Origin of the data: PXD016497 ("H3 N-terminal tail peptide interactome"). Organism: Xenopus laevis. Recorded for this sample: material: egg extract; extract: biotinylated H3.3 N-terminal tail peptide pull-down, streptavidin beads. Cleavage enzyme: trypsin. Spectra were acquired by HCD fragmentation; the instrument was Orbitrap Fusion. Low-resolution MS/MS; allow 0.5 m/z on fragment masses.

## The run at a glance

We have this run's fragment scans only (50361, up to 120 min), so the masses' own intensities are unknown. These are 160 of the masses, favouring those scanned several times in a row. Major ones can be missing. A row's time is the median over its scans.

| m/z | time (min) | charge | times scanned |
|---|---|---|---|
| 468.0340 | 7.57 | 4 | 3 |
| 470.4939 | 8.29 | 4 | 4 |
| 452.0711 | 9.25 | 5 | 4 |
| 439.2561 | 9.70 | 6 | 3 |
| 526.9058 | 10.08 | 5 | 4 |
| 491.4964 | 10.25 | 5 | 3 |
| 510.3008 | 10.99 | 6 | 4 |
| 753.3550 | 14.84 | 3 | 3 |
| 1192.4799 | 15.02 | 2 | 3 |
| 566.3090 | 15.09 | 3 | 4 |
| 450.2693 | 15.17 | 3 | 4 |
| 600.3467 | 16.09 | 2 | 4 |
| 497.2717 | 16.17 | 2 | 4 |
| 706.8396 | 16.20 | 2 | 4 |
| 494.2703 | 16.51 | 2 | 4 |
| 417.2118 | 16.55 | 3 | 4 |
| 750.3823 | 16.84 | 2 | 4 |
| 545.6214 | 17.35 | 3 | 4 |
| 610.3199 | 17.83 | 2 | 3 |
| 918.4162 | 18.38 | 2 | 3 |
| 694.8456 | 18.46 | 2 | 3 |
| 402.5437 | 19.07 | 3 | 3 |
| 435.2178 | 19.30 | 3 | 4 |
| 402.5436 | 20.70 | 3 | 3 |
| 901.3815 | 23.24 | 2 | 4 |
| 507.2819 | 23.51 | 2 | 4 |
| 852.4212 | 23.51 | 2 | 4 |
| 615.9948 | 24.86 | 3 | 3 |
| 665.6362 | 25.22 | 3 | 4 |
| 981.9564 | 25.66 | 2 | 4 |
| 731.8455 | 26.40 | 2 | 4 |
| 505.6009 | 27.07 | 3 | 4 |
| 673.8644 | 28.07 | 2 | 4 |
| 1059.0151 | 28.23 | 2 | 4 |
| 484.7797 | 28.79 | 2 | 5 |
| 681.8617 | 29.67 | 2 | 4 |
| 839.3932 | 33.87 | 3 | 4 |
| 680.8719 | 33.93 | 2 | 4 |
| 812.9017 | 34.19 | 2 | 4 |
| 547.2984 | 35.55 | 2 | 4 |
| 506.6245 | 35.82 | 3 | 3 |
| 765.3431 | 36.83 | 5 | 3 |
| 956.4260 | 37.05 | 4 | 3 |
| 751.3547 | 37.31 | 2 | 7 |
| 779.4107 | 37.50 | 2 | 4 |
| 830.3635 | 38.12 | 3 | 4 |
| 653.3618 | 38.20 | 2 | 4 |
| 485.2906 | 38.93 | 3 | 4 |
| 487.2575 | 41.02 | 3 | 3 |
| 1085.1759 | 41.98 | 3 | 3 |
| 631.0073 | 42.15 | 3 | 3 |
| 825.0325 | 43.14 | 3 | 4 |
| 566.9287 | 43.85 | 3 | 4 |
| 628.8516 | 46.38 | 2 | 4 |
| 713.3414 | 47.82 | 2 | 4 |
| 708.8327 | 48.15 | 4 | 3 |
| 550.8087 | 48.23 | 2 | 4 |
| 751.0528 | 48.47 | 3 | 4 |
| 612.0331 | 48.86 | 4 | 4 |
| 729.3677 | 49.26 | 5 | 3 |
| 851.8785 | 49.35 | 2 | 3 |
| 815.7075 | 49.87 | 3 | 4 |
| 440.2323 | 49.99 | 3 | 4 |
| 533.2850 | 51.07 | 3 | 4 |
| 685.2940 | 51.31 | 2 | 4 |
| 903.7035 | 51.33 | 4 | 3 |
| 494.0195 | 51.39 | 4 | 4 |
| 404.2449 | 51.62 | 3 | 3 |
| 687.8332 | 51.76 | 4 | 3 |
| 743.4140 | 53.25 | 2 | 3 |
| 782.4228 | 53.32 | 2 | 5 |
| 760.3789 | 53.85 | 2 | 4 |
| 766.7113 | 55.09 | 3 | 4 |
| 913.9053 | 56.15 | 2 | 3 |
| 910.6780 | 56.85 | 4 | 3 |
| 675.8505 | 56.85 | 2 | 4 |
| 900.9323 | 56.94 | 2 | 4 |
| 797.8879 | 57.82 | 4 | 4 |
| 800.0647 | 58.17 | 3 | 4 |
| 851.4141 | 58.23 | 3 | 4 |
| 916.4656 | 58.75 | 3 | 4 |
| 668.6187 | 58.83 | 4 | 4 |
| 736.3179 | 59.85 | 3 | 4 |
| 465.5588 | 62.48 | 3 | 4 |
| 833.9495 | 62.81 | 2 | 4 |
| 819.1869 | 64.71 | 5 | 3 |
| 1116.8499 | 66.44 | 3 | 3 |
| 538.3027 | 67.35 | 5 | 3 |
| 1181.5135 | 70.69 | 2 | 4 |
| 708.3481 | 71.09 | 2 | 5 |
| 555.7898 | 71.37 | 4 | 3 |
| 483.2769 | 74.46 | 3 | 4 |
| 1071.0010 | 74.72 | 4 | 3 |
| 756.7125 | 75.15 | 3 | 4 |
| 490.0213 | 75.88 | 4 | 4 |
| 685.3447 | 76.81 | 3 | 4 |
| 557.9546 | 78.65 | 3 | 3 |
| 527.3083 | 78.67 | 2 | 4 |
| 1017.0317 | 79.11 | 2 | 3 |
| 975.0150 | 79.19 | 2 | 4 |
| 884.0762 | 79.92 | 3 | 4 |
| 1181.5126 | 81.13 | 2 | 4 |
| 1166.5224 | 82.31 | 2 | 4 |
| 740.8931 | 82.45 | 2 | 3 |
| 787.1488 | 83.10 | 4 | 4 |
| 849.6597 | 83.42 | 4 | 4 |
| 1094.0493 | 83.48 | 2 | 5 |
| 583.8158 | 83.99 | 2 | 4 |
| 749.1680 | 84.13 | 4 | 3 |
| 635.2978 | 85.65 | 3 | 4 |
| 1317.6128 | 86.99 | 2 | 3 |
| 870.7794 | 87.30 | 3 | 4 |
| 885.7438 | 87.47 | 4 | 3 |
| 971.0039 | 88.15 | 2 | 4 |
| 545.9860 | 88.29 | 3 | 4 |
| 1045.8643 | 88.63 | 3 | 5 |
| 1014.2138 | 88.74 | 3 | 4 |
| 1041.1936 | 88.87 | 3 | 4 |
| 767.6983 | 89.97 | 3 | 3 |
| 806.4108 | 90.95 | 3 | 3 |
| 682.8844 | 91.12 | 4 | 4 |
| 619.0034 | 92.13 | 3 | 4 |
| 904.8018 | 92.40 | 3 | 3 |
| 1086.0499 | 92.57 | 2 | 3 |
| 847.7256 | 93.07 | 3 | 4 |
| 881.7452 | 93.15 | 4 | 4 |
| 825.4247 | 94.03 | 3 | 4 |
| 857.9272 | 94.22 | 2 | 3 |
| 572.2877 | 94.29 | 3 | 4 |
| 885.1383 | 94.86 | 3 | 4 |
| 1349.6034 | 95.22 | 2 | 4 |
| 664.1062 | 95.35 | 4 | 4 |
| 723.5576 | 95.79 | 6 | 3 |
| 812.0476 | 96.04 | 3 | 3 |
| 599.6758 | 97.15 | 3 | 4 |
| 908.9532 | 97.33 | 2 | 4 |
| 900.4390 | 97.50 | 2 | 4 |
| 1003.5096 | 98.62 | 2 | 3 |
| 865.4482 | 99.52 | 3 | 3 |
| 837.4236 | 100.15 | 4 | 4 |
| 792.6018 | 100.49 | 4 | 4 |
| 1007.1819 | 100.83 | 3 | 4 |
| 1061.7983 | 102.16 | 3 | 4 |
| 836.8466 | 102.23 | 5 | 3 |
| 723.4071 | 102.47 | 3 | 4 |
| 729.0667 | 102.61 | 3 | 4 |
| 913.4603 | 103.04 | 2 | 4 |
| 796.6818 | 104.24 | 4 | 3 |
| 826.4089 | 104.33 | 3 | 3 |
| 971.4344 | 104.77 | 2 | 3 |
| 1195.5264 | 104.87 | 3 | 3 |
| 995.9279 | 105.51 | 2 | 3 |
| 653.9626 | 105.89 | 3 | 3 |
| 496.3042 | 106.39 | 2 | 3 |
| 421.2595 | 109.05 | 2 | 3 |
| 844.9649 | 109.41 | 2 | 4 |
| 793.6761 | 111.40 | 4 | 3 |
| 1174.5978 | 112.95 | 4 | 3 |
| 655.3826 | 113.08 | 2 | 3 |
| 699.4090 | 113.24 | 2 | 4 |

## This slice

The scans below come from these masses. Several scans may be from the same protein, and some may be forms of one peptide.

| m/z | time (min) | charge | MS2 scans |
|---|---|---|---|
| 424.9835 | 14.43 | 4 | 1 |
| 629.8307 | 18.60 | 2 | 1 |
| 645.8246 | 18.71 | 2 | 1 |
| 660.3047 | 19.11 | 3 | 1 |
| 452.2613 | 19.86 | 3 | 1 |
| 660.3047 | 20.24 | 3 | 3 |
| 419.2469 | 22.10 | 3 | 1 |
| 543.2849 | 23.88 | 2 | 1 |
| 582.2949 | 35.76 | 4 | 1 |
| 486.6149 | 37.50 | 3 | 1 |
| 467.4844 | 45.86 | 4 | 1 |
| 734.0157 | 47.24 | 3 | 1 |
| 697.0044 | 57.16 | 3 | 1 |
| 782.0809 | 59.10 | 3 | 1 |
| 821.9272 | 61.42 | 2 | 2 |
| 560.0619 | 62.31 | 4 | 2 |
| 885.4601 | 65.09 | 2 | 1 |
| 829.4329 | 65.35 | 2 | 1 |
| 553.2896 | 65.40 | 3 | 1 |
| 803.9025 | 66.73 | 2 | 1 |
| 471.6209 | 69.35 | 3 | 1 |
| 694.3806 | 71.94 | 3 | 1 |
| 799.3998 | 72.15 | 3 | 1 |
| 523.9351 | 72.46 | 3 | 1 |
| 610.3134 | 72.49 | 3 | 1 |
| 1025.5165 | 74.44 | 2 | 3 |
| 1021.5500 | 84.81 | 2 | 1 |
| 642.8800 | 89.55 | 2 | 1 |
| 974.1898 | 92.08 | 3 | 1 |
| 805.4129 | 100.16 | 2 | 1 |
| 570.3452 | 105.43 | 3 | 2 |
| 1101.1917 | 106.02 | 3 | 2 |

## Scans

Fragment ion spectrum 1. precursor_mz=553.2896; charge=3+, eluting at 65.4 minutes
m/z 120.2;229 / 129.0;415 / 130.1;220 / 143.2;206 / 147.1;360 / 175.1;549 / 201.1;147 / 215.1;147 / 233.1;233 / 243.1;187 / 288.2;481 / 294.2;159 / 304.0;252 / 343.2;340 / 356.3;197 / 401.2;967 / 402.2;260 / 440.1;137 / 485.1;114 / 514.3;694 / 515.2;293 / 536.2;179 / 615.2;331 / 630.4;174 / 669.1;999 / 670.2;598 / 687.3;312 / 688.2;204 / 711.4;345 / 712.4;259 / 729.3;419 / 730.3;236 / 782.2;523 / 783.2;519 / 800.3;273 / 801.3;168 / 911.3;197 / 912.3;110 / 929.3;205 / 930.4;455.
Marked peaks: y1 +R at 175.1, y2 +L at 288.2, y3 +I at 401.2, y3++ at 201.1, y4 +L at 514.3, y5 +T at 615.2, y6 +N at 729.3, b4 at 485.1, b4++ at 243.1, b6 +SD at 687.3, b7 +L at 800.3, b8 +E at 929.3, b6-H2O at 669.1, b7-H2O at 782.2, b8-H2O at 911.3, y3 M+1 at 402.2, y4 M+1 at 515.2, y6 M+1 at 730.3, b7 M+1 at 801.3, b8-H2O M+1 at 912.3
Call: EFAHSDLENTLILR
Conf.: 0.99
Competing matches: -

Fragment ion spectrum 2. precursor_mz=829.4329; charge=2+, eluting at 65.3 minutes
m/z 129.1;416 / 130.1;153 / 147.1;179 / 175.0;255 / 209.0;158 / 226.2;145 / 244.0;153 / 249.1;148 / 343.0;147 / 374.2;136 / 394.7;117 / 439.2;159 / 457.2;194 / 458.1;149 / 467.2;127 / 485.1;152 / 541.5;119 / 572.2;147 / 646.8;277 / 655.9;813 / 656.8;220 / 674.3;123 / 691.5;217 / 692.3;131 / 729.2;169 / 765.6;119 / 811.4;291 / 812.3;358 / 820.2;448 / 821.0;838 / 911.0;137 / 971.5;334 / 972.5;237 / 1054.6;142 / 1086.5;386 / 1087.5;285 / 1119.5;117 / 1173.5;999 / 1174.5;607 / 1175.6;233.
The same neutral mass as scan 1, at another charge and at about the same time. Recurring here: that scan's b4, y1 and y6.
Marked peaks: y1 +R at 175.0, y6 at 729.2, y8 +LE at 971.5, y9 +D at 1086.5, y10 +S at 1173.5, y11++ +H at 655.9, y12++ +A at 691.5, b4 at 485.1, b5 +S at 572.2, y11-H2O++ at 646.8, b4-H2O at 467.2, a2 at 249.1, a4 at 457.2, precursor-H2O++ at 820.2, y8 M+1 at 972.5, y9 M+1 at 1087.5, y10 M+1 at 1174.5
Call: EFAHSDLENTLILR
Conf.: 0.99
Competing matches: -

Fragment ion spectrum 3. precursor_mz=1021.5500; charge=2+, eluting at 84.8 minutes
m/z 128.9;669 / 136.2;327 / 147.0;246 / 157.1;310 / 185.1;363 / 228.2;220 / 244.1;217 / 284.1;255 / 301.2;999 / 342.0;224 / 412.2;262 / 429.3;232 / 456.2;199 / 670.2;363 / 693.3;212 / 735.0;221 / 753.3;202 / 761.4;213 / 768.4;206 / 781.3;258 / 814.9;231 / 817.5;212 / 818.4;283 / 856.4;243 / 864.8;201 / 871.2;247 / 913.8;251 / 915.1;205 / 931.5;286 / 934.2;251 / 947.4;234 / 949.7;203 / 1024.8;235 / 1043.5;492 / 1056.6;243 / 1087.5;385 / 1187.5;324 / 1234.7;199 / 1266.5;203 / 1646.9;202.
Marked peaks: y1 +K at 147.0, y3 +PG at 301.2, y4 +Q at 429.3, y6 +LQ at 670.2, y7 +F at 817.5, y9 +LL at 1043.5, b2 +AL at 185.1, b3 +V at 284.1, b4 +Q at 412.2, b8 at 871.2, y1-H2O at 128.9, a2 at 157.1
Call: ALVQTEDNQLLFLQQPGK
Conf.: 0.99
Competing matches: -

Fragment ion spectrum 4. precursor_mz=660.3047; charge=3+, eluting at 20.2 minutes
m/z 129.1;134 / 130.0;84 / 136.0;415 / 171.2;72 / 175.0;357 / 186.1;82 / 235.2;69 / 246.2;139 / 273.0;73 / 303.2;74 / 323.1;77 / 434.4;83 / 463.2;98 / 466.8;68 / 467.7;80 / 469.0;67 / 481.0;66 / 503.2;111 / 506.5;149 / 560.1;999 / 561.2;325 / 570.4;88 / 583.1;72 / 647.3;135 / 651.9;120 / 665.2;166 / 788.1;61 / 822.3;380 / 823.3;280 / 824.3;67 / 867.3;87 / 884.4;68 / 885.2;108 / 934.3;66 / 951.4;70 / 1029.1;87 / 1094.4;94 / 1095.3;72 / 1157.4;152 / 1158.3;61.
Marked peaks: y1 +R at 175.0, y2 +A at 246.2, y7 at 885.2, b4 at 469.0, b10 at 1094.4, b15++ or y7-H2O at 867.3, Y immonium at 136.0, b10 M+1 at 1095.3
Call: M(ox)SPHKPITVSDYEECAR
Conf.: 0.90
Competing matches: -

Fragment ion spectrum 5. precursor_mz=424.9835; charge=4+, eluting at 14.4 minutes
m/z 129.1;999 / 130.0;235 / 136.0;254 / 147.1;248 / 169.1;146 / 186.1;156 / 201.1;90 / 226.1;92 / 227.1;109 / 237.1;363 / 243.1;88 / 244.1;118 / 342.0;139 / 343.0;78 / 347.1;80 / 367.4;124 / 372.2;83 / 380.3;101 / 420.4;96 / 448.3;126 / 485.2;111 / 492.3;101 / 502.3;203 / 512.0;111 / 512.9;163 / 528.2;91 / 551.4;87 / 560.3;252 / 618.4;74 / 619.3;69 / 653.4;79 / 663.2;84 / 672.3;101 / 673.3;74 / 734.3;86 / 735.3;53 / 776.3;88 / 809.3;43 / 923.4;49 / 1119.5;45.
Marked peaks: y1 +K at 147.1, y4 +NQL at 502.3, y6 +GI at 672.3, y7 +H at 809.3, y8 +N at 923.4, y9++ +V at 512.0, y10 +P at 1119.5, y12++ +GK at 653.4, y13++ +Y at 734.3, y2-NH3 at 243.1, y4-NH3 at 485.2, b2 or y1-H2O at 129.1, y10++ or b6-H2O at 560.3, precursor-H2O++++ at 420.4, Y immonium at 136.0
Call: GATYGKPVNHGINQLK
Conf.: 0.99
Competing matches: -

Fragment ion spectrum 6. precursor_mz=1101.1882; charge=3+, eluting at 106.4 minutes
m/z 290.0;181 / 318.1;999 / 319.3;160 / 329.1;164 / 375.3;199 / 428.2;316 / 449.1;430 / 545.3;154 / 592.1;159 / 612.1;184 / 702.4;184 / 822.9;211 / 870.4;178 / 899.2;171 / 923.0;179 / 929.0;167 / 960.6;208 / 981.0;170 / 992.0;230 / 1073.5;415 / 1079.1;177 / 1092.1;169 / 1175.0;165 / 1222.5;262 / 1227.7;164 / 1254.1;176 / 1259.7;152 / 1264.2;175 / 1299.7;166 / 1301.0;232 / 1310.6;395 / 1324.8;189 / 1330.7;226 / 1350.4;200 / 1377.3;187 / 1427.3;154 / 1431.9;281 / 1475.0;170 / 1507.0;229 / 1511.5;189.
Marked peaks: y4 at 428.2, y9 at 960.6, y12 +GQN at 1259.7, y19++ at 992.0, y20++ +Y at 1073.5, y24++ at 1310.6, y26++ +YA at 1427.3, b3 +(ac)-AGF at 318.1, b4 +M at 449.1, b5 +Y at 612.1, a3 at 290.0
Call: (ac)-AGFMYAPYNVYQGYGGNFGQNPHVAQPLAK
Conf.: 0.90
Competing matches: -

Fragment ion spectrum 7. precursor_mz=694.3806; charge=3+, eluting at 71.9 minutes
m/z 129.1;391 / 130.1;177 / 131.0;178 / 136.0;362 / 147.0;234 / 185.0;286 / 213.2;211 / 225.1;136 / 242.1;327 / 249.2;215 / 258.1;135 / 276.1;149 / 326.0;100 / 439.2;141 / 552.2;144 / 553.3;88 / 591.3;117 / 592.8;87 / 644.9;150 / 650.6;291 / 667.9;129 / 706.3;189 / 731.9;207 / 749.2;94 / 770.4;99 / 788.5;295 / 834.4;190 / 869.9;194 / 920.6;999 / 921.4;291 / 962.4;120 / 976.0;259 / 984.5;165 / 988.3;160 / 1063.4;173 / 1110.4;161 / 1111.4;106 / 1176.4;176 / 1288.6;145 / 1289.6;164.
Marked peaks: y1 +K at 147.0, y2 +E at 276.1, y3 +Y at 439.2, y4 +L at 552.2, y11++ at 667.9, y12++ +Q at 731.9, y13++ +L at 788.5, y14++ +Y at 869.9, y15++ +T at 920.6, y16++ +Q at 984.5, b2 +IQ at 242.1, b7 at 834.4, y1-H2O at 129.1, y2-H2O at 258.1, b2-NH3 at 225.1, b3-NH3 at 326.0, a5 at 591.3, Y immonium at 136.0
Call: IQTYLQSTRPIIDLYEK
Conf.: 0.99
Competing matches: -

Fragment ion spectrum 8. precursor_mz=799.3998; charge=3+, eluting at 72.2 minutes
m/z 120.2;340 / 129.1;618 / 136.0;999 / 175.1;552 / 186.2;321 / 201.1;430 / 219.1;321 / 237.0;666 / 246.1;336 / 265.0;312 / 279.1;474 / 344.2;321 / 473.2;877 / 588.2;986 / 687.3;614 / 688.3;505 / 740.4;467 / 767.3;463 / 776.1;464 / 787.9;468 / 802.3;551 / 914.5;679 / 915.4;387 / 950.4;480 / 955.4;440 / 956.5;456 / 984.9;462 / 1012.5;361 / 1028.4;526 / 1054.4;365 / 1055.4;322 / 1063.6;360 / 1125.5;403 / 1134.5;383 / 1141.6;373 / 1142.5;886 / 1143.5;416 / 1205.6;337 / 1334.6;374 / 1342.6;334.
Marked peaks: y1 +R at 175.1, y2 +A at 246.1, y4 +QV at 473.2, y5 +D at 588.2, y6 +V at 687.3, y6++ at 344.2, y8 +LN at 914.5, y9 +N at 1028.4, y10 +N at 1142.5, y12 +SL at 1342.6, b2 +YD at 279.1, b6 at 740.4, b8 +TN at 955.4, b9 +V at 1054.4, b10 +S at 1141.6, F immonium at 120.2, Y immonium at 136.0, y8 M+1 at 915.4, y10 M+1 at 1143.5
Call: YDFGKETNVSLNNLNVDQVAR
Conf.: 0.99
Competing matches: -

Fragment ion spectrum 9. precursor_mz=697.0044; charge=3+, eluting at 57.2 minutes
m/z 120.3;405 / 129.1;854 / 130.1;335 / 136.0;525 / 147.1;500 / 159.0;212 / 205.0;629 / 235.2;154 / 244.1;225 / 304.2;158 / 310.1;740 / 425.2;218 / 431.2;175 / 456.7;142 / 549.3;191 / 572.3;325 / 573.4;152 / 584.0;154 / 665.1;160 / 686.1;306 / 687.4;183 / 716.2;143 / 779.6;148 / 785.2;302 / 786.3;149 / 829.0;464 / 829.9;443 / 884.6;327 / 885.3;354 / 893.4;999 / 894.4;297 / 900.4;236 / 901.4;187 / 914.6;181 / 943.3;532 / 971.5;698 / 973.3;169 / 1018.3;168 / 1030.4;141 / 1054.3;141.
Marked peaks: y1 +K at 147.1, y2 +Y at 310.1, y3 +D at 425.2, y4 +F at 572.3, y5 +N at 686.1, y6 +V at 785.2, y8 +SA at 943.3, y14++ at 829.0, y15++ +Q at 893.4, y17++ +GV at 971.5, b2 +FG at 205.0, b3 +V at 304.2, y1-H2O at 129.1, Y immonium at 136.0, y4 M+1 at 573.4, y6 M+1 at 786.3
Call: FGVQTDRVDQSAVNFDYK
Conf.: 0.99
Competing matches: -

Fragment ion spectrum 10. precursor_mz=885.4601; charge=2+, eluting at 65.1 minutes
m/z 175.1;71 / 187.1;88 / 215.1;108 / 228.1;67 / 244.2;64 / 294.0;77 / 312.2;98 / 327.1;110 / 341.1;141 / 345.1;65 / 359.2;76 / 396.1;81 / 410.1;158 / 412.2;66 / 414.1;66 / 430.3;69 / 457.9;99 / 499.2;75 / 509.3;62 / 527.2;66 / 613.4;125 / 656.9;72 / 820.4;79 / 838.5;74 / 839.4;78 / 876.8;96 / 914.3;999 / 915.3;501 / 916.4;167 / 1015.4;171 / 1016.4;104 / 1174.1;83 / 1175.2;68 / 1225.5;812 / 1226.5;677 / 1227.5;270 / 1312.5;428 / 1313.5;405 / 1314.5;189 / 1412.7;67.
Marked peaks: y1 +R at 175.1, y8 at 914.3, y8++ at 457.9, y9 +T at 1015.4, y11 +PL at 1225.5, y11++ at 613.4, y12 +S at 1312.5, y12++ at 656.9, b2 +IT at 215.1, b4 +GS at 359.2, y9-H2O++ at 499.2, b4-H2O at 341.1, b6-H2O at 527.2, b9-H2O at 838.5, b9-NH3 at 839.4, a2 at 187.1, a3 at 244.2, a5 at 430.3, y8 M+1 at 915.3, y9 M+1 at 1016.4, y11 M+1 at 1226.5, y12 M+1 at 1313.5
Call: ITGSVSPLTPGPEEVMR
Conf.: 0.90
Competing matches: -

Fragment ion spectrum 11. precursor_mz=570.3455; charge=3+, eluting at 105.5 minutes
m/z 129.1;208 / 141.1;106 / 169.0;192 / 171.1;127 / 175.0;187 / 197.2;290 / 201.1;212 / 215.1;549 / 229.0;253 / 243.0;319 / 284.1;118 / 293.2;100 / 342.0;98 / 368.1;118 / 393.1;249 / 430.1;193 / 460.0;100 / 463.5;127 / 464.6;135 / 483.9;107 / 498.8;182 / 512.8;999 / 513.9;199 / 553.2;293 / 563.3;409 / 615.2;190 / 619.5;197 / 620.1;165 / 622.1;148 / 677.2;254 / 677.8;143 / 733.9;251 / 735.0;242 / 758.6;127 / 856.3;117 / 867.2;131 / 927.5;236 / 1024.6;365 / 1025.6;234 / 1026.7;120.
Marked peaks: y1 +R at 175.0, y5 at 615.2, y8 +AIK at 927.5, y8++ at 464.6, y9 +P at 1024.6, y9++ at 512.8, y10++ +T at 563.3, y11++ +L at 620.1, y12++ +D at 677.8, y13++ +L at 733.9, b2 +EL at 243.0, b9++ at 483.9, a2 at 215.1, y9 M+1 at 1025.6
Call: ELLDLTPAIKDIVLR
Conf.: 0.99
Competing matches: -

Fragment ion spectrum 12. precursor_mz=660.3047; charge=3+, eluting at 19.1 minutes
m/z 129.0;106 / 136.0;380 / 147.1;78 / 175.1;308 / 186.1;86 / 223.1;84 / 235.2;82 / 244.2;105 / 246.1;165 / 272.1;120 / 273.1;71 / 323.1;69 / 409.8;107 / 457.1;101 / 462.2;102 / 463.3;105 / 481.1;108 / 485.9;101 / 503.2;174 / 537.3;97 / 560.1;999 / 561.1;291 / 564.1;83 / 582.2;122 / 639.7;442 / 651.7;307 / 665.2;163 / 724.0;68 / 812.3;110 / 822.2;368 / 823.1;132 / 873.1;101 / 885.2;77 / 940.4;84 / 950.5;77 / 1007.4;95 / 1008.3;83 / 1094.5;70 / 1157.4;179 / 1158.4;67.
The same precursor as scan 4. The peaks in common include scan 4's b10, y1, y2 and y7.
Marked peaks: y1 +R at 175.1, y2 +A at 246.1, y7 at 885.2, y15++ at 873.1, b9 at 1007.4, b10 +S at 1094.5, b2 or b4++ at 235.2, Y immonium at 136.0
Call: M(ox)SPHKPITVSDYEECAR
Conf.: 0.90
Competing matches: -

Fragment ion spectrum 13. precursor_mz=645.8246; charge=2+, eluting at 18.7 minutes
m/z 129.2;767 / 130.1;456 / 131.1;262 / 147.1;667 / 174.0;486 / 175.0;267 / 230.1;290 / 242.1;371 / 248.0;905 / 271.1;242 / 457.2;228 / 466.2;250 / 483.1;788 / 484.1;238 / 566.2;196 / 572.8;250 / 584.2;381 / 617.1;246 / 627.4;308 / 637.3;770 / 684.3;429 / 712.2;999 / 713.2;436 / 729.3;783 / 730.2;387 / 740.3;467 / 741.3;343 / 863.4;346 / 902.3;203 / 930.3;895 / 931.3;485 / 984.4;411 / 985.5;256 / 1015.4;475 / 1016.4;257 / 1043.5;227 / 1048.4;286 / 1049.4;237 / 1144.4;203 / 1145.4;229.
Marked peaks: y1 +K at 147.1, y2 +T at 248.0, b2 +RN at 271.1, b4 +PD at 483.1, b5 +T at 584.2, b6 +Q at 712.2, b7 +W(diox) at 930.3, b8 +I at 1043.5, b9 +T at 1144.4, b9++ at 572.8, y2-H2O at 230.1, b5-H2O at 566.2, a7 at 902.3, b4 M+1 at 484.1, b6 M+1 at 713.2, b7 M+1 at 931.3
Call: RNPDTQW(diox)ITK
Conf.: 0.90
Competing matches: -

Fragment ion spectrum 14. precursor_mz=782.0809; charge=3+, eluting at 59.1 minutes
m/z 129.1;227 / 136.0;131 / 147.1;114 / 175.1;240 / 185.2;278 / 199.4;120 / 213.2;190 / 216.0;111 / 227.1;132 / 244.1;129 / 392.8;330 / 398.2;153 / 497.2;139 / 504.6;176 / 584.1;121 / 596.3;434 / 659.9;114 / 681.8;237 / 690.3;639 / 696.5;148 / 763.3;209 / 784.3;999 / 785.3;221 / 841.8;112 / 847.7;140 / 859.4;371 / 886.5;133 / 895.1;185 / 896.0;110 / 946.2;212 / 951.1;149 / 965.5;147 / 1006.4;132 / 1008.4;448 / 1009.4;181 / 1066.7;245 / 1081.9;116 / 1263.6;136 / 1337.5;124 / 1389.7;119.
Marked peaks: y1 +R at 175.1, y9 at 1006.4, y11 +QE at 1263.6, y12++ +K at 696.5, y16++ at 859.4, y17++ +A at 895.1, y20++ +SQQ at 1066.7, b2 +VL at 213.2, b11 at 1081.9, b16++ at 784.3, b17++ +N at 841.8, b12-H2O++ at 596.3, a2 at 185.2
Call: VLSQQAGAVVKQEGGDNDLIFR
Conf.: 0.90
Competing matches: -

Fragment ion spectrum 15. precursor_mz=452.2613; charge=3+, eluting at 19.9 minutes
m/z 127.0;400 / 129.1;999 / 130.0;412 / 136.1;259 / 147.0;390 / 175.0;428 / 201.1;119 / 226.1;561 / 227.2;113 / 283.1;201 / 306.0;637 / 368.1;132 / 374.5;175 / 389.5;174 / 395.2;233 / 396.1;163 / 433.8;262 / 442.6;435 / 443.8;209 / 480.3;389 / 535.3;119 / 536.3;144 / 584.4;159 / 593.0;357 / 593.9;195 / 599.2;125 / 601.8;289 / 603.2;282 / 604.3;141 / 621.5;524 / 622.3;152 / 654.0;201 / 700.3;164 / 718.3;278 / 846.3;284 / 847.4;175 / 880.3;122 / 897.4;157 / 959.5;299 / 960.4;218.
Marked peaks: y1 +K at 147.0, y5 at 603.2, y6 +D at 718.3, y7 +K at 846.3, y7+++ at 283.1, y8 +I at 959.5, y8++ at 480.3, y10++ +PQ at 593.0, y11++ +G at 621.5, y1-H2O at 129.1, y6-H2O at 700.3, y9-H2O++ at 535.3, y5 M+1 at 604.3, y7 M+1 at 847.4, y8 M+1 at 960.4
Call: LGPQIKDTQNIK
Conf.: 0.99
Competing matches: -

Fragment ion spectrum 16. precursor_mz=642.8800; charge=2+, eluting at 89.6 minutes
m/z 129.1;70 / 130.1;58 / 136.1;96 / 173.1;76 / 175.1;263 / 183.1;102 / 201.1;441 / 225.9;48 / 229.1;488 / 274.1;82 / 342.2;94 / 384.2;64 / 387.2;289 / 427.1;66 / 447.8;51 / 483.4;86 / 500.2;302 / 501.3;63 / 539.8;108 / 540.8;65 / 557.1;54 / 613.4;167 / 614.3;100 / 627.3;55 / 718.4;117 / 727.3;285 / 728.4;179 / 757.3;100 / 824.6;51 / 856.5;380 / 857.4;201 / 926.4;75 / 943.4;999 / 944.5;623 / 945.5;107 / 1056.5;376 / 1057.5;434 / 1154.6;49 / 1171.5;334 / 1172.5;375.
Marked peaks: y1 +R at 175.1, y2 +V at 274.1, y3 +L at 387.2, y4 +I at 500.2, y5 +L at 613.4, y6 +N at 727.3, y7 +E at 856.5, y8 +S at 943.4, y9 +L at 1056.5, y10 +D at 1171.5, b2 +ID at 229.1, b3 +L at 342.2, y8-NH3 at 926.4, y10-NH3 at 1154.6, a2 at 201.1, a7 at 757.3, y4 M+1 at 501.3, y7 M+1 at 857.4, y8 M+1 at 944.5
Call: IDLSENLILVR
Conf.: 0.99
Competing matches: -

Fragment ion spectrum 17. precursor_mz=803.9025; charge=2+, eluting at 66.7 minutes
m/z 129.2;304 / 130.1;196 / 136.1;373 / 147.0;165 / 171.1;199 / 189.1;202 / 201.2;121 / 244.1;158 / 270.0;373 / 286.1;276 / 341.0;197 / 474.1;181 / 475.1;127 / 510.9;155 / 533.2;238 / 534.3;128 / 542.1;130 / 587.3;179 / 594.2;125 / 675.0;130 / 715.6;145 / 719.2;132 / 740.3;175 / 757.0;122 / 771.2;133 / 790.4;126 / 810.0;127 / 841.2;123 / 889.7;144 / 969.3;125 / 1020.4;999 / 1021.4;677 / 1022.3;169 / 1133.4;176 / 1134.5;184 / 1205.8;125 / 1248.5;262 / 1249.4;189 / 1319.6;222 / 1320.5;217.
Marked peaks: y1 +K at 147.0, y5 at 533.2, y9 at 1020.4, y9++ at 510.9, y10 +L at 1133.4, y11 +D at 1248.5, y12 +A at 1319.6, b2 +ST at 189.1, b5 +VAD at 474.1, b6 +L at 587.3, y1-H2O at 129.2, b2-H2O at 171.1, b3-H2O at 270.0, b4-H2O at 341.0, y9 M+1 at 1021.4, y11 M+1 at 1249.4, y12 M+1 at 1320.5
Call: STVADLPNEFTGVEK
Conf.: 0.99
Competing matches: -

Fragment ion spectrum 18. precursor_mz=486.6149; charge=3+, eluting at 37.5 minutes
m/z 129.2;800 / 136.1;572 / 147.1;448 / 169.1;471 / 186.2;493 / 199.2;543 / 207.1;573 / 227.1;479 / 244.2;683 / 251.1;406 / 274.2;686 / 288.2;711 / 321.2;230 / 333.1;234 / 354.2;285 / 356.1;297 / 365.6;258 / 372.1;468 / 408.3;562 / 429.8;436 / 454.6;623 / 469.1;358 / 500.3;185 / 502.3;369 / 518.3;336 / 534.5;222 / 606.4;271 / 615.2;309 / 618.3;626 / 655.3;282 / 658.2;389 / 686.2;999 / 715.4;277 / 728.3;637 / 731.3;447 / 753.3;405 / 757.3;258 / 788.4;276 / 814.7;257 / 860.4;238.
Marked peaks: none made
Call: not identified

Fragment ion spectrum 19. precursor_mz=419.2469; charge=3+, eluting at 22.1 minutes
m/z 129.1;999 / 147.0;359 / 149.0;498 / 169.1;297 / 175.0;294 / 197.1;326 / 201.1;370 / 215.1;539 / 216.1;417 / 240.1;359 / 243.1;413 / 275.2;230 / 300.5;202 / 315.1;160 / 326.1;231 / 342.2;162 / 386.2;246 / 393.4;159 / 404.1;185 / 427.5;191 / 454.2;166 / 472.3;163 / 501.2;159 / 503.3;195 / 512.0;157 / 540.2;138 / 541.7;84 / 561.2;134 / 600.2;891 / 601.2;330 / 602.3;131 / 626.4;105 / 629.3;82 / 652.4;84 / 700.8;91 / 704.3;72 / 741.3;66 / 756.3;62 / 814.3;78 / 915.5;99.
Marked peaks: y1 +K at 147.0, y2 +K at 275.2, y3 +E at 404.1, y4 +V at 503.3, y5 +P at 600.2, y5++ at 300.5, y5+++ at 201.1, b2 +LE at 243.1, b3 +V at 342.2, y1-H2O at 129.1, y3-H2O at 386.2, a2 at 215.1, y5 M+1 at 601.2
Call: LEVTNVPVEKK
Conf.: 0.99
Competing matches: -

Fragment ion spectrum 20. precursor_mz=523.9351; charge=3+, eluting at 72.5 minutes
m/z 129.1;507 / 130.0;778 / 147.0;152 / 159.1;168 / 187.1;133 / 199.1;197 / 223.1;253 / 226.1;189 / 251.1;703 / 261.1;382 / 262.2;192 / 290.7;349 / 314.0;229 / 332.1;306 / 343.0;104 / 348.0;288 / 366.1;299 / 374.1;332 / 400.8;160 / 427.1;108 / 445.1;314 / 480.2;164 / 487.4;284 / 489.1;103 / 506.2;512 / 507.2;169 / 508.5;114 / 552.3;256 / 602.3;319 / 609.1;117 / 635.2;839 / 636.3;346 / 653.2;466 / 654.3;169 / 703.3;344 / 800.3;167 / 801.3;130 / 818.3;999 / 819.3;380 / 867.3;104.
Marked peaks: y1 +K at 147.0, y2 +N at 261.1, y3 +L at 374.1, y4 +L at 487.4, y5 +D at 602.3, y6 +T at 703.3, y7 +D at 818.3, b2 +HL at 251.1, b3 +D at 366.1, b4 +W at 552.3, b5 +T at 653.2, b7 +VD at 867.3, y1-H2O at 129.1, y1-NH3 at 130.0, y7-H2O at 800.3, y7-H2O++ at 400.8, b3-H2O at 348.0, b5-H2O at 635.2, a2 at 223.1, W immonium at 159.1, b5-H2O M+1 at 636.3, b5 M+1 at 654.3, y7 M+1 at 819.3
Call: HLDWTVDTDLLNK
Conf.: 0.99
Competing matches: -

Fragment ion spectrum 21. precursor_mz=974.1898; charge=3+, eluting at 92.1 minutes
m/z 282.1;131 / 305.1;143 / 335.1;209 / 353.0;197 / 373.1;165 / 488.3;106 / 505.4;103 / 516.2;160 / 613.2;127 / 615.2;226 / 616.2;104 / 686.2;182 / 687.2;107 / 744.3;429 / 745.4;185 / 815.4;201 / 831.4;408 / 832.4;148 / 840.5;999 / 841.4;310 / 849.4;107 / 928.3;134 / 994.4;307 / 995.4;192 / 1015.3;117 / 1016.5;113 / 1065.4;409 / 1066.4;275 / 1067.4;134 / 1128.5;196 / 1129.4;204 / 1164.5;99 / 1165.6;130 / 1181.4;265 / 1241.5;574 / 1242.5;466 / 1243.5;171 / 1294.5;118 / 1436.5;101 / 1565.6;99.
Marked peaks: y3 +TGK at 305.1, y8 at 744.3, y8++ at 373.1, y9 +S at 831.4, y10 +Y at 994.4, y11 +A at 1065.4, y12 +V at 1164.5, y17++ at 840.5, b9 at 1015.3, b10 +I at 1128.5, b11 +L at 1241.5, b17++ at 928.3, y8 M+1 at 745.4, y9 M+1 at 832.4, y10 M+1 at 995.4, y11 M+1 at 1066.4, b11 M+1 at 1242.5
Call: VTLLSDKEEILPPSAYVAYSPAATVTGK
Conf.: 0.90
Competing matches: -

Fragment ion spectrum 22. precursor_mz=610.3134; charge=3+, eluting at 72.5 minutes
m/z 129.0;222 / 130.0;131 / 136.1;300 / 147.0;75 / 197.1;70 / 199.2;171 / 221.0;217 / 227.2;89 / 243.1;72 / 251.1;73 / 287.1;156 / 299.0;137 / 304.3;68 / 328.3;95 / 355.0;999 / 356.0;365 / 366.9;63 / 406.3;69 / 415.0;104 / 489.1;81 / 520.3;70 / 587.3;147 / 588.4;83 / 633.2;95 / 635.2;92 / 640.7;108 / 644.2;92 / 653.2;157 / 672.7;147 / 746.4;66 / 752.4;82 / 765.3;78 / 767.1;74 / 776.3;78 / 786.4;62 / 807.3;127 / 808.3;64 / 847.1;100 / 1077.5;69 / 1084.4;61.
Compared with scan 20, this peptide measures about 259.13 Da heavier. Recurring here: scan 20's b2, b5 and y1. Moved by the same mass: scan 20's y2 to 520.3 (y4 here), y3 to 633.2 (y5 here), y4 to 746.4 (y6 here), y7 to 1077.5 (y9 here).
Marked peaks: y1 +K at 147.0, y3 +KM at 406.3, y4 +N at 520.3, y5 +L at 633.2, y6 +L at 746.4, y9 +DTD at 1077.5, b2 +HL at 251.1, b5 +DWT at 653.2, b6 +V at 752.4, b13++ at 776.3, y1-H2O at 129.0, b5-H2O at 635.2
Call: HLDWTVDTDLLNKMK
Conf.: 0.99
Competing matches: -

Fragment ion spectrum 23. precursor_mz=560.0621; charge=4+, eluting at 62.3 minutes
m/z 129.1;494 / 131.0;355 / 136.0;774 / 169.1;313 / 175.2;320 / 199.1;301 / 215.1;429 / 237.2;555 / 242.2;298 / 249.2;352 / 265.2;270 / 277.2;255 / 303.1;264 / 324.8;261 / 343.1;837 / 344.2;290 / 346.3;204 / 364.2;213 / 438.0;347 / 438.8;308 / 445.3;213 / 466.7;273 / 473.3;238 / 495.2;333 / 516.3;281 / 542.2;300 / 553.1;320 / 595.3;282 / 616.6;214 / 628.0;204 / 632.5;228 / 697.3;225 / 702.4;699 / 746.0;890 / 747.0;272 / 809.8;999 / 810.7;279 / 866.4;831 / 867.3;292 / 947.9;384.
Relative to scan 7, this peptide measures about 156.10 Da heavier. Shared peaks include scan 7's b2. Shifted by that mass, divided by the ion's charge: that scan's y1 to 303.1 (y2 here), y3 to 595.3 (y4 here), y11++ to 746.0 (y12++ here), y12++ to 809.8 (y13++ here), y13++ to 866.4 (y14++ here).
Marked peaks: y1 +R at 175.2, y2 +K at 303.1, y4 +YE at 595.3, y11++ at 702.4, y12++ +S at 746.0, y13++ +Q at 809.8, y14++ +L at 866.4, y15++ +Y at 947.9, y15+++ at 632.5, b2 +IQ at 242.2, b3 +T at 343.1, Y immonium at 136.0
Call: IQTYLQSTRPIIDLYEKR
Conf.: 0.99
Competing matches: -

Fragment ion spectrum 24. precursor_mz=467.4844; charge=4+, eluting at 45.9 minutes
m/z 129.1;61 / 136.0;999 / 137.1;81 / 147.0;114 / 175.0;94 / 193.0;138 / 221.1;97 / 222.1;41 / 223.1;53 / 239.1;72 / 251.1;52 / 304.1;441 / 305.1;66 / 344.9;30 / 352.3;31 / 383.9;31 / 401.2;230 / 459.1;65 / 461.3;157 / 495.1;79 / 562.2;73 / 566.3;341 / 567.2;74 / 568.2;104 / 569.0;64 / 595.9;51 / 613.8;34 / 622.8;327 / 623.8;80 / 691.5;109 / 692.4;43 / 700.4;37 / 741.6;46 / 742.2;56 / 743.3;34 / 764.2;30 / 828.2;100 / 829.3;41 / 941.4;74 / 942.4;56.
Marked peaks: y1 +R at 175.0, y2 +E at 304.1, y10++ at 566.3, y11++ +L at 622.8, y12++ +H at 691.5, y12+++ at 461.3, y13+++ +T at 495.1, b2 +YG at 221.1, y11-H2O++ at 613.8, a2 at 193.0, y3-H2O or y6++ at 401.2, Y immonium at 136.0
Call: YGYTHLSAGDLLRDER selected as M+1
Conf.: 0.99
Competing matches: -

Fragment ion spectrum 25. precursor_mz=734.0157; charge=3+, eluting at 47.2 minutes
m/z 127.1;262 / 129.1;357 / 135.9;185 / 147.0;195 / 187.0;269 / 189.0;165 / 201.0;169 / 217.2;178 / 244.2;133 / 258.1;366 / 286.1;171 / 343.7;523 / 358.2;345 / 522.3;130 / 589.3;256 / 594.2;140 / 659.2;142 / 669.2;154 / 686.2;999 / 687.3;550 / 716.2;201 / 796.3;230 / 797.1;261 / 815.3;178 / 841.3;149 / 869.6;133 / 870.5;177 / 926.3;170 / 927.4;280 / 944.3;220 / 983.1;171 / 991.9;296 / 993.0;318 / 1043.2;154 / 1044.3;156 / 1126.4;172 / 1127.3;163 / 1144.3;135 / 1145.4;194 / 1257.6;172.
Marked peaks: y1 +K at 147.0, y3 +PN at 358.2, y6 +GSS at 589.3, y7 +P at 686.2, y7++ at 343.7, y8 +E at 815.3, b2 +VW at 286.1, b7 at 944.3, b8++ +V at 522.3, b9 +T at 1144.3, b10 +L at 1257.6, y1-H2O at 129.1, y2-NH3 at 244.2, y7-NH3 at 669.2, b9-H2O at 1126.4, b15-H2O++ at 869.6, a2 at 258.1, b7-H2O or y9-NH3 at 926.3, Y immonium at 135.9, y7 M+1 at 687.3
Call: VWNDEHYVTLQEPGSSPNK
Conf.: 0.99
Competing matches: -

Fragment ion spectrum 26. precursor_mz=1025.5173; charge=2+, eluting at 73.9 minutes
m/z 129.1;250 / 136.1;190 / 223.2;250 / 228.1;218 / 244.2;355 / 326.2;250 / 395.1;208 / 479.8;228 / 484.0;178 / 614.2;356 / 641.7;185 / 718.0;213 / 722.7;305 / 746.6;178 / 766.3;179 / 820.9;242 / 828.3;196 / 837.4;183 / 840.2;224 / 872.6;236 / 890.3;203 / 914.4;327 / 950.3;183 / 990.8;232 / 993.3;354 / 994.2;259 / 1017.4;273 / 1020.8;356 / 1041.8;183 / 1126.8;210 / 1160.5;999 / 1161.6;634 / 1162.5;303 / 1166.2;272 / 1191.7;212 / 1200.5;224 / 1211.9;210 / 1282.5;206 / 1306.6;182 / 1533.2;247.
Marked peaks: y6 at 722.7, y7 +D at 837.4, y8 +L at 950.3, y10 +PL at 1160.5, b10 at 890.3, b5-H2O at 326.2, b7-H2O at 484.0, b2 or y1-H2O at 129.1, precursor-NH3++ at 1017.4, Y immonium at 136.1, y10 M+1 at 1161.6
Call: AGGSASAM(ox)LQPLLDNQIGYK
Conf.: 0.90
Competing matches: -

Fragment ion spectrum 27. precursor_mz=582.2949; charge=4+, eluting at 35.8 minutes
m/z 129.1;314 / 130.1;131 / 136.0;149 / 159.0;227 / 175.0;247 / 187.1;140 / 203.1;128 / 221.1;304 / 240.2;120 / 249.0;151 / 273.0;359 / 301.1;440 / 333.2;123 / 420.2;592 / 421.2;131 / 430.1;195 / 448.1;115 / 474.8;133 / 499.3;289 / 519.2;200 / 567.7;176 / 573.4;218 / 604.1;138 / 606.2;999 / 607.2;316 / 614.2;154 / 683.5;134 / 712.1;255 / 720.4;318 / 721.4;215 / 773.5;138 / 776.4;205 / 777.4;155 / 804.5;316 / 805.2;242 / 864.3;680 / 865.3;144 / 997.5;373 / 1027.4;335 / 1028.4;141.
Marked peaks: y1 +R at 175.0, y3 +SA at 333.2, y4 +S at 420.2, y5 +V at 519.2, y6 +S at 606.2, y8 +GI at 776.4, b2 +TF at 249.0, b11++ at 573.4, b13++ +YG at 683.5, b16++ +GQG at 804.5, b20++ at 997.5, a2 at 221.1, b14++ or b22-H2O+++ at 712.1, Y immonium at 136.0, y4 M+1 at 421.2, y6 M+1 at 607.2
Call: TFYKAPSVHGGYGGQGISVSSAR
Conf.: 0.99
Competing matches: -

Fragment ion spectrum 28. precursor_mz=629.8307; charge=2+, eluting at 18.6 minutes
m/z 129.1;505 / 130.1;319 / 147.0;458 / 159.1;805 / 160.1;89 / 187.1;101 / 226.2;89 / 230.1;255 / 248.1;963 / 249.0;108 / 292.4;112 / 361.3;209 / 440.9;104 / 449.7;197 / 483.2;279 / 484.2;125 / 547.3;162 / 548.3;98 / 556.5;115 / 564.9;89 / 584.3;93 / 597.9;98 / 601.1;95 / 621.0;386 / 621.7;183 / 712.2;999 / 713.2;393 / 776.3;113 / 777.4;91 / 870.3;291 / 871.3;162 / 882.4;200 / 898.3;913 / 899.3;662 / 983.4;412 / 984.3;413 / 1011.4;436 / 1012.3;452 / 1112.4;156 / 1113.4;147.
Compared with scan 13, the neutral mass is about 31.99 Da lighter. The peaks in common include scan 13's b4, b5, b6, y1 and y2. Moved by the same mass: scan 13's b7 to 898.3, b8 to 1011.4, b9 to 1112.4.
Marked peaks: y1 +K at 147.0, y2 +T at 248.1, y3 +I at 361.3, y4 +W at 547.3, y6 +TQ at 776.3, b4 at 483.2, b5 +T at 584.3, b6 +Q at 712.2, b7 +W at 898.3, b7++ at 449.7, b8 +I at 1011.4, b9 +T at 1112.4, y2-H2O at 230.1, a1 at 129.1, precursor-H2O++ at 621.0, W immonium at 159.1, b6 M+1 at 713.2, b7 M+1 at 899.3
Call: RNPDTQWITK
Conf.: 0.99
Competing matches: -

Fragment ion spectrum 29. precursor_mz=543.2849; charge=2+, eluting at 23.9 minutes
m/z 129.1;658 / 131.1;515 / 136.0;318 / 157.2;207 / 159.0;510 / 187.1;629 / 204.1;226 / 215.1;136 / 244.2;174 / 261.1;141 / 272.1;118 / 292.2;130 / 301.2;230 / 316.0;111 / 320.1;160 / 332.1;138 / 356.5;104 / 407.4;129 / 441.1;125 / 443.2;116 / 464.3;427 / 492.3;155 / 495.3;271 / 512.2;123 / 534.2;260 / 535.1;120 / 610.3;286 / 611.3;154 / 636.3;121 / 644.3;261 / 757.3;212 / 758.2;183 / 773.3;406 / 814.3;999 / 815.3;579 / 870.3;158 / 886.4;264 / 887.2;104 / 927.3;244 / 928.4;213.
Marked peaks: y2 +GK at 204.1, y3 +K at 332.1, y4 +Y at 495.3, y5 +D at 610.3, y6 +F at 757.3, y7 +G at 814.3, y8 +L at 927.3, y8++ at 464.3, b2 +SA at 159.0, b3 +L at 272.1, y1-H2O at 129.1, y2-NH3 at 187.1, a2 at 131.1, a3 at 244.2, a4 at 301.2, precursor-H2O++ at 534.2, Y immonium at 136.0, y7 M+1 at 815.3
Call: SALGFDYKGK
Conf.: 0.99
Competing matches: -

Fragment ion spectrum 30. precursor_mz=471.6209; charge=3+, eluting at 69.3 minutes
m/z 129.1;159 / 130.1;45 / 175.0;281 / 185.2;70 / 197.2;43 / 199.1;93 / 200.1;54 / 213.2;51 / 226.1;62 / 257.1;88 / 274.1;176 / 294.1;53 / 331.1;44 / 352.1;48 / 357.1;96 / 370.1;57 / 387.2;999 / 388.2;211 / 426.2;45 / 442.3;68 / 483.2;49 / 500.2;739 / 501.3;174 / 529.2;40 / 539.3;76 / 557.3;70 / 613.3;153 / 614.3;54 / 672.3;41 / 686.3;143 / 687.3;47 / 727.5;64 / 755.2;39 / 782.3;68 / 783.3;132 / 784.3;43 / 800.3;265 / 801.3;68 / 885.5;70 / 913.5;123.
Compared with scan 16, the neutral mass is about 128.10 Da heavier. Shared peaks include that scan's y1, y2, y3, y4, y5 and y6. Shifted by that mass: scan 16's b2 to 357.1 (b3 here).
Marked peaks: y1 +R at 175.0, y2 +V at 274.1, y3 +L at 387.2, y4 +I at 500.2, y5 +L at 613.3, y6 +N at 727.5, b3 +KID at 357.1, b5 +LS at 557.3, b6 +E at 686.3, b7 +N at 800.3, b8 +L at 913.5, y2-NH3 at 257.1, y3-NH3 at 370.1, y4-NH3 at 483.2, b5-H2O at 539.3, b7-H2O at 782.3, y3 M+1 at 388.2, y4 M+1 at 501.3, y5 M+1 at 614.3, b6 M+1 at 687.3, b7 M+1 at 801.3
Call: KIDLSENLILVR
Conf.: 0.99
Competing matches: -

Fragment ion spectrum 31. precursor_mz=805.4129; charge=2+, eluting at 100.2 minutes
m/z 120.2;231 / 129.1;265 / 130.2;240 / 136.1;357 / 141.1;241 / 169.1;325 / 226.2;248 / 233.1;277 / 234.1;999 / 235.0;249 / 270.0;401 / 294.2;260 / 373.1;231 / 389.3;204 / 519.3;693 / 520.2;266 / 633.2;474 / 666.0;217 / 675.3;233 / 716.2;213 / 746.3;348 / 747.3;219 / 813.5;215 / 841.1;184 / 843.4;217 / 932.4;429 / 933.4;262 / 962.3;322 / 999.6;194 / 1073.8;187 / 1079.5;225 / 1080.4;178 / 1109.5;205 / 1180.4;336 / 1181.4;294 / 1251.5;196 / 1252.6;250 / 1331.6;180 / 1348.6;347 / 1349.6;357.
Marked peaks: y2 +FK at 294.2, y4 +PQ at 519.3, y5 +N at 633.2, y6 +I at 746.3, y7 +W at 932.4, y8 +F at 1079.5, y9 +T at 1180.4, y10 +A at 1251.5, y11 +P at 1348.6, y11++ at 675.3, y1-H2O at 129.1, y11-NH3 at 1331.6, y11-H2O++ at 666.0, a2 at 234.1, y4 M+1 at 520.2, y6 M+1 at 747.3, y7 M+1 at 933.4, y8 M+1 at 1080.4, y9 M+1 at 1181.4, y11 M+1 at 1349.6
Call: NFPATFWINPQFK
Conf.: 0.99
Competing matches: -

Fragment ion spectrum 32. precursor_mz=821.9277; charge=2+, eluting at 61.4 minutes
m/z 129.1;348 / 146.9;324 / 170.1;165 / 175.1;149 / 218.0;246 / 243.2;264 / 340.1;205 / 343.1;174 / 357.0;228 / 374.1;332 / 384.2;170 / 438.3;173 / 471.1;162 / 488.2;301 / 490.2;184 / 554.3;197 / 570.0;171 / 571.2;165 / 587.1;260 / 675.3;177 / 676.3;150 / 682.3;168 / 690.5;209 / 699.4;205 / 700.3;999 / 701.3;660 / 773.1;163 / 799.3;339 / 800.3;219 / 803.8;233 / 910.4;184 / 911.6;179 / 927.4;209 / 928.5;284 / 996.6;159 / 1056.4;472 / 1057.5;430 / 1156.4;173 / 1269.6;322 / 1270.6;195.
Marked peaks: y1 +K at 146.9, y4 +TLE at 490.2, y6 +PL at 700.3, y7 +V at 799.3, y8 +Q at 927.4, y9 +E at 1056.4, y11 +NV at 1269.6, y12++ +Q at 699.4, b3 +NMQ at 374.1, b4 +N at 488.2, b5 +V at 587.1, y1-H2O at 129.1, y6-H2O at 682.3, y8-NH3 at 910.4, y12-H2O++ at 690.5, b3-NH3 at 357.0, b4-NH3 at 471.1, a2 at 218.0, y7 M+1 at 800.3, y11 M+1 at 1270.6
Call: NMQNVEQVPLTLEK
Conf.: 0.99
Competing matches: -

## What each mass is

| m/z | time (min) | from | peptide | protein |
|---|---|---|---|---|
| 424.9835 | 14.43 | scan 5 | GATYGKPVNHGINQLK | rpl15.S |
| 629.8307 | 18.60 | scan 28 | RNPDTQWITK | rpl15.S |
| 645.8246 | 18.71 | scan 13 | RNPDTQW(diox)ITK | rpl15.S |
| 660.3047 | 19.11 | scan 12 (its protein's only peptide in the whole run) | M(ox)SPHKPITVSDYEECAR | hao1.L (rests on one peptide) |
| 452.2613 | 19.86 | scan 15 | LGPQIKDTQNIK | tfrc.L |
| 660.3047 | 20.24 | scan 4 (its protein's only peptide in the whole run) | M(ox)SPHKPITVSDYEECAR | hao1.L (rests on one peptide) |
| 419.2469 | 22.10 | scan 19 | LEVTNVPVEKK | tfrc.L |
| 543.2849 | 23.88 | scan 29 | SALGFDYKGK | cttn.S |
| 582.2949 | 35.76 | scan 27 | TFYKAPSVHGGYGGQGISVSSAR | Keratin, type I cytoskeletal 19 (A0A974BS38) (or a close relative) |
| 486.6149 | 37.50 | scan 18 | unknown | - |
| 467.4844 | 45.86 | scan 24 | YGYTHLSAGDLLRDER selected as M+1 | cmpk1 |
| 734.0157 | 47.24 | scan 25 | VWNDEHYVTLQEPGSSPNK | tfrc.L |
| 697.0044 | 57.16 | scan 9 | FGVQTDRVDQSAVNFDYK | cttn.S |
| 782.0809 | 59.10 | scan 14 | VLSQQAGAVVKQEGGDNDLIFR | adsl.L |
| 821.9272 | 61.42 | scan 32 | NMQNVEQVPLTLEK | a variant or close relative of psmb1.S |
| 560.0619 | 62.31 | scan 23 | IQTYLQSTRPIIDLYEKR | cmpk1 |
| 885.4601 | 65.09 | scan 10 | ITGSVSPLTPGPEEVMR | adsl.L |
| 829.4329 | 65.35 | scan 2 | EFAHSDLENTLILR | tfrc.L |
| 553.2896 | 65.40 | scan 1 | EFAHSDLENTLILR | tfrc.L |
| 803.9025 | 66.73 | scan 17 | STVADLPNEFTGVEK | ckap4.L |
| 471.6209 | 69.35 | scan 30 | KIDLSENLILVR | tfrc.L |
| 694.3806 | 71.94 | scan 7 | IQTYLQSTRPIIDLYEK | cmpk1 |
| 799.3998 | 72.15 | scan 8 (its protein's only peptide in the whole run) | YDFGKETNVSLNNLNVDQVAR | ndufa2.L (rests on one peptide) |
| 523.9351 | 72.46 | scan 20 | HLDWTVDTDLLNK | psmd6.L |
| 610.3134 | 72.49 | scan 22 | HLDWTVDTDLLNKMK | psmd6.L |
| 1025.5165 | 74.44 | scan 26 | AGGSASAM(ox)LQPLLDNQIGYK | psmb1.S |
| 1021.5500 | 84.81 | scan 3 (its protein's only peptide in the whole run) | ALVQTEDNQLLFLQQPGK | emc1 (rests on one peptide) |
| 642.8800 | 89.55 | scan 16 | IDLSENLILVR | tfrc.L |
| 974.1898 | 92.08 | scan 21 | VTLLSDKEEILPPSAYVAYSPAATVTGK | tfrc.L |
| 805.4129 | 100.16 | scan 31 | NFPATFWINPQFK | capn1.L |
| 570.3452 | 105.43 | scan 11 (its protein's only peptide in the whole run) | ELLDLTPAIKDIVLR | ufl1.L (rests on one peptide) |
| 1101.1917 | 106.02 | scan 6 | (ac)-AGFMYAPYNVYQGYGGNFGQNPHVAQPLAK | zar2.L |

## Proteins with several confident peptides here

- Scans 1, 2, 15, 16, 19, 21, 25 and 30: 7 peptides of Transferrin receptor protein 1 (tfrc.L, A0A1L8G9X7). These scans cover residues 188-234, 253-264, 374-396 and 674-687 of its 775 residues.
- Scans 5, 13 and 28: 2 peptides of Ribosomal protein L15 (rpl15.S, A0A1L8FRG2). These scans cover residues 78-93 and 144-153 of its 204 residues.
- Scans 7, 23 and 24: 3 peptides of UMP-CMP kinase (cmpk1, Q7ZX23). These scans cover residues 27-42 and 152-169 of its 193 residues.
- Scans 9 and 29: 2 peptides of Cortactin S homeolog (cttn.S, B7ZQN6). These scans cover residues 123-140 and 170-179 of its 530 residues.
- Scans 10 and 14: 2 peptides of Adenylosuccinate lyase (adsl.L, Q7ZY16). These scans cover residues 15-31 and 424-445 of its 503 residues.
- Scans 20 and 22: 2 peptides of 26S proteasome non-ATPase regulatory subunit 6 (psmd6.L, Q7ZYE1). These scans cover residues 60-74 of its 389 residues.
- Scans 26 and 32: 2 peptides of Proteasome subunit beta (psmb1.S, Q7ZYL1) or of its close relatives.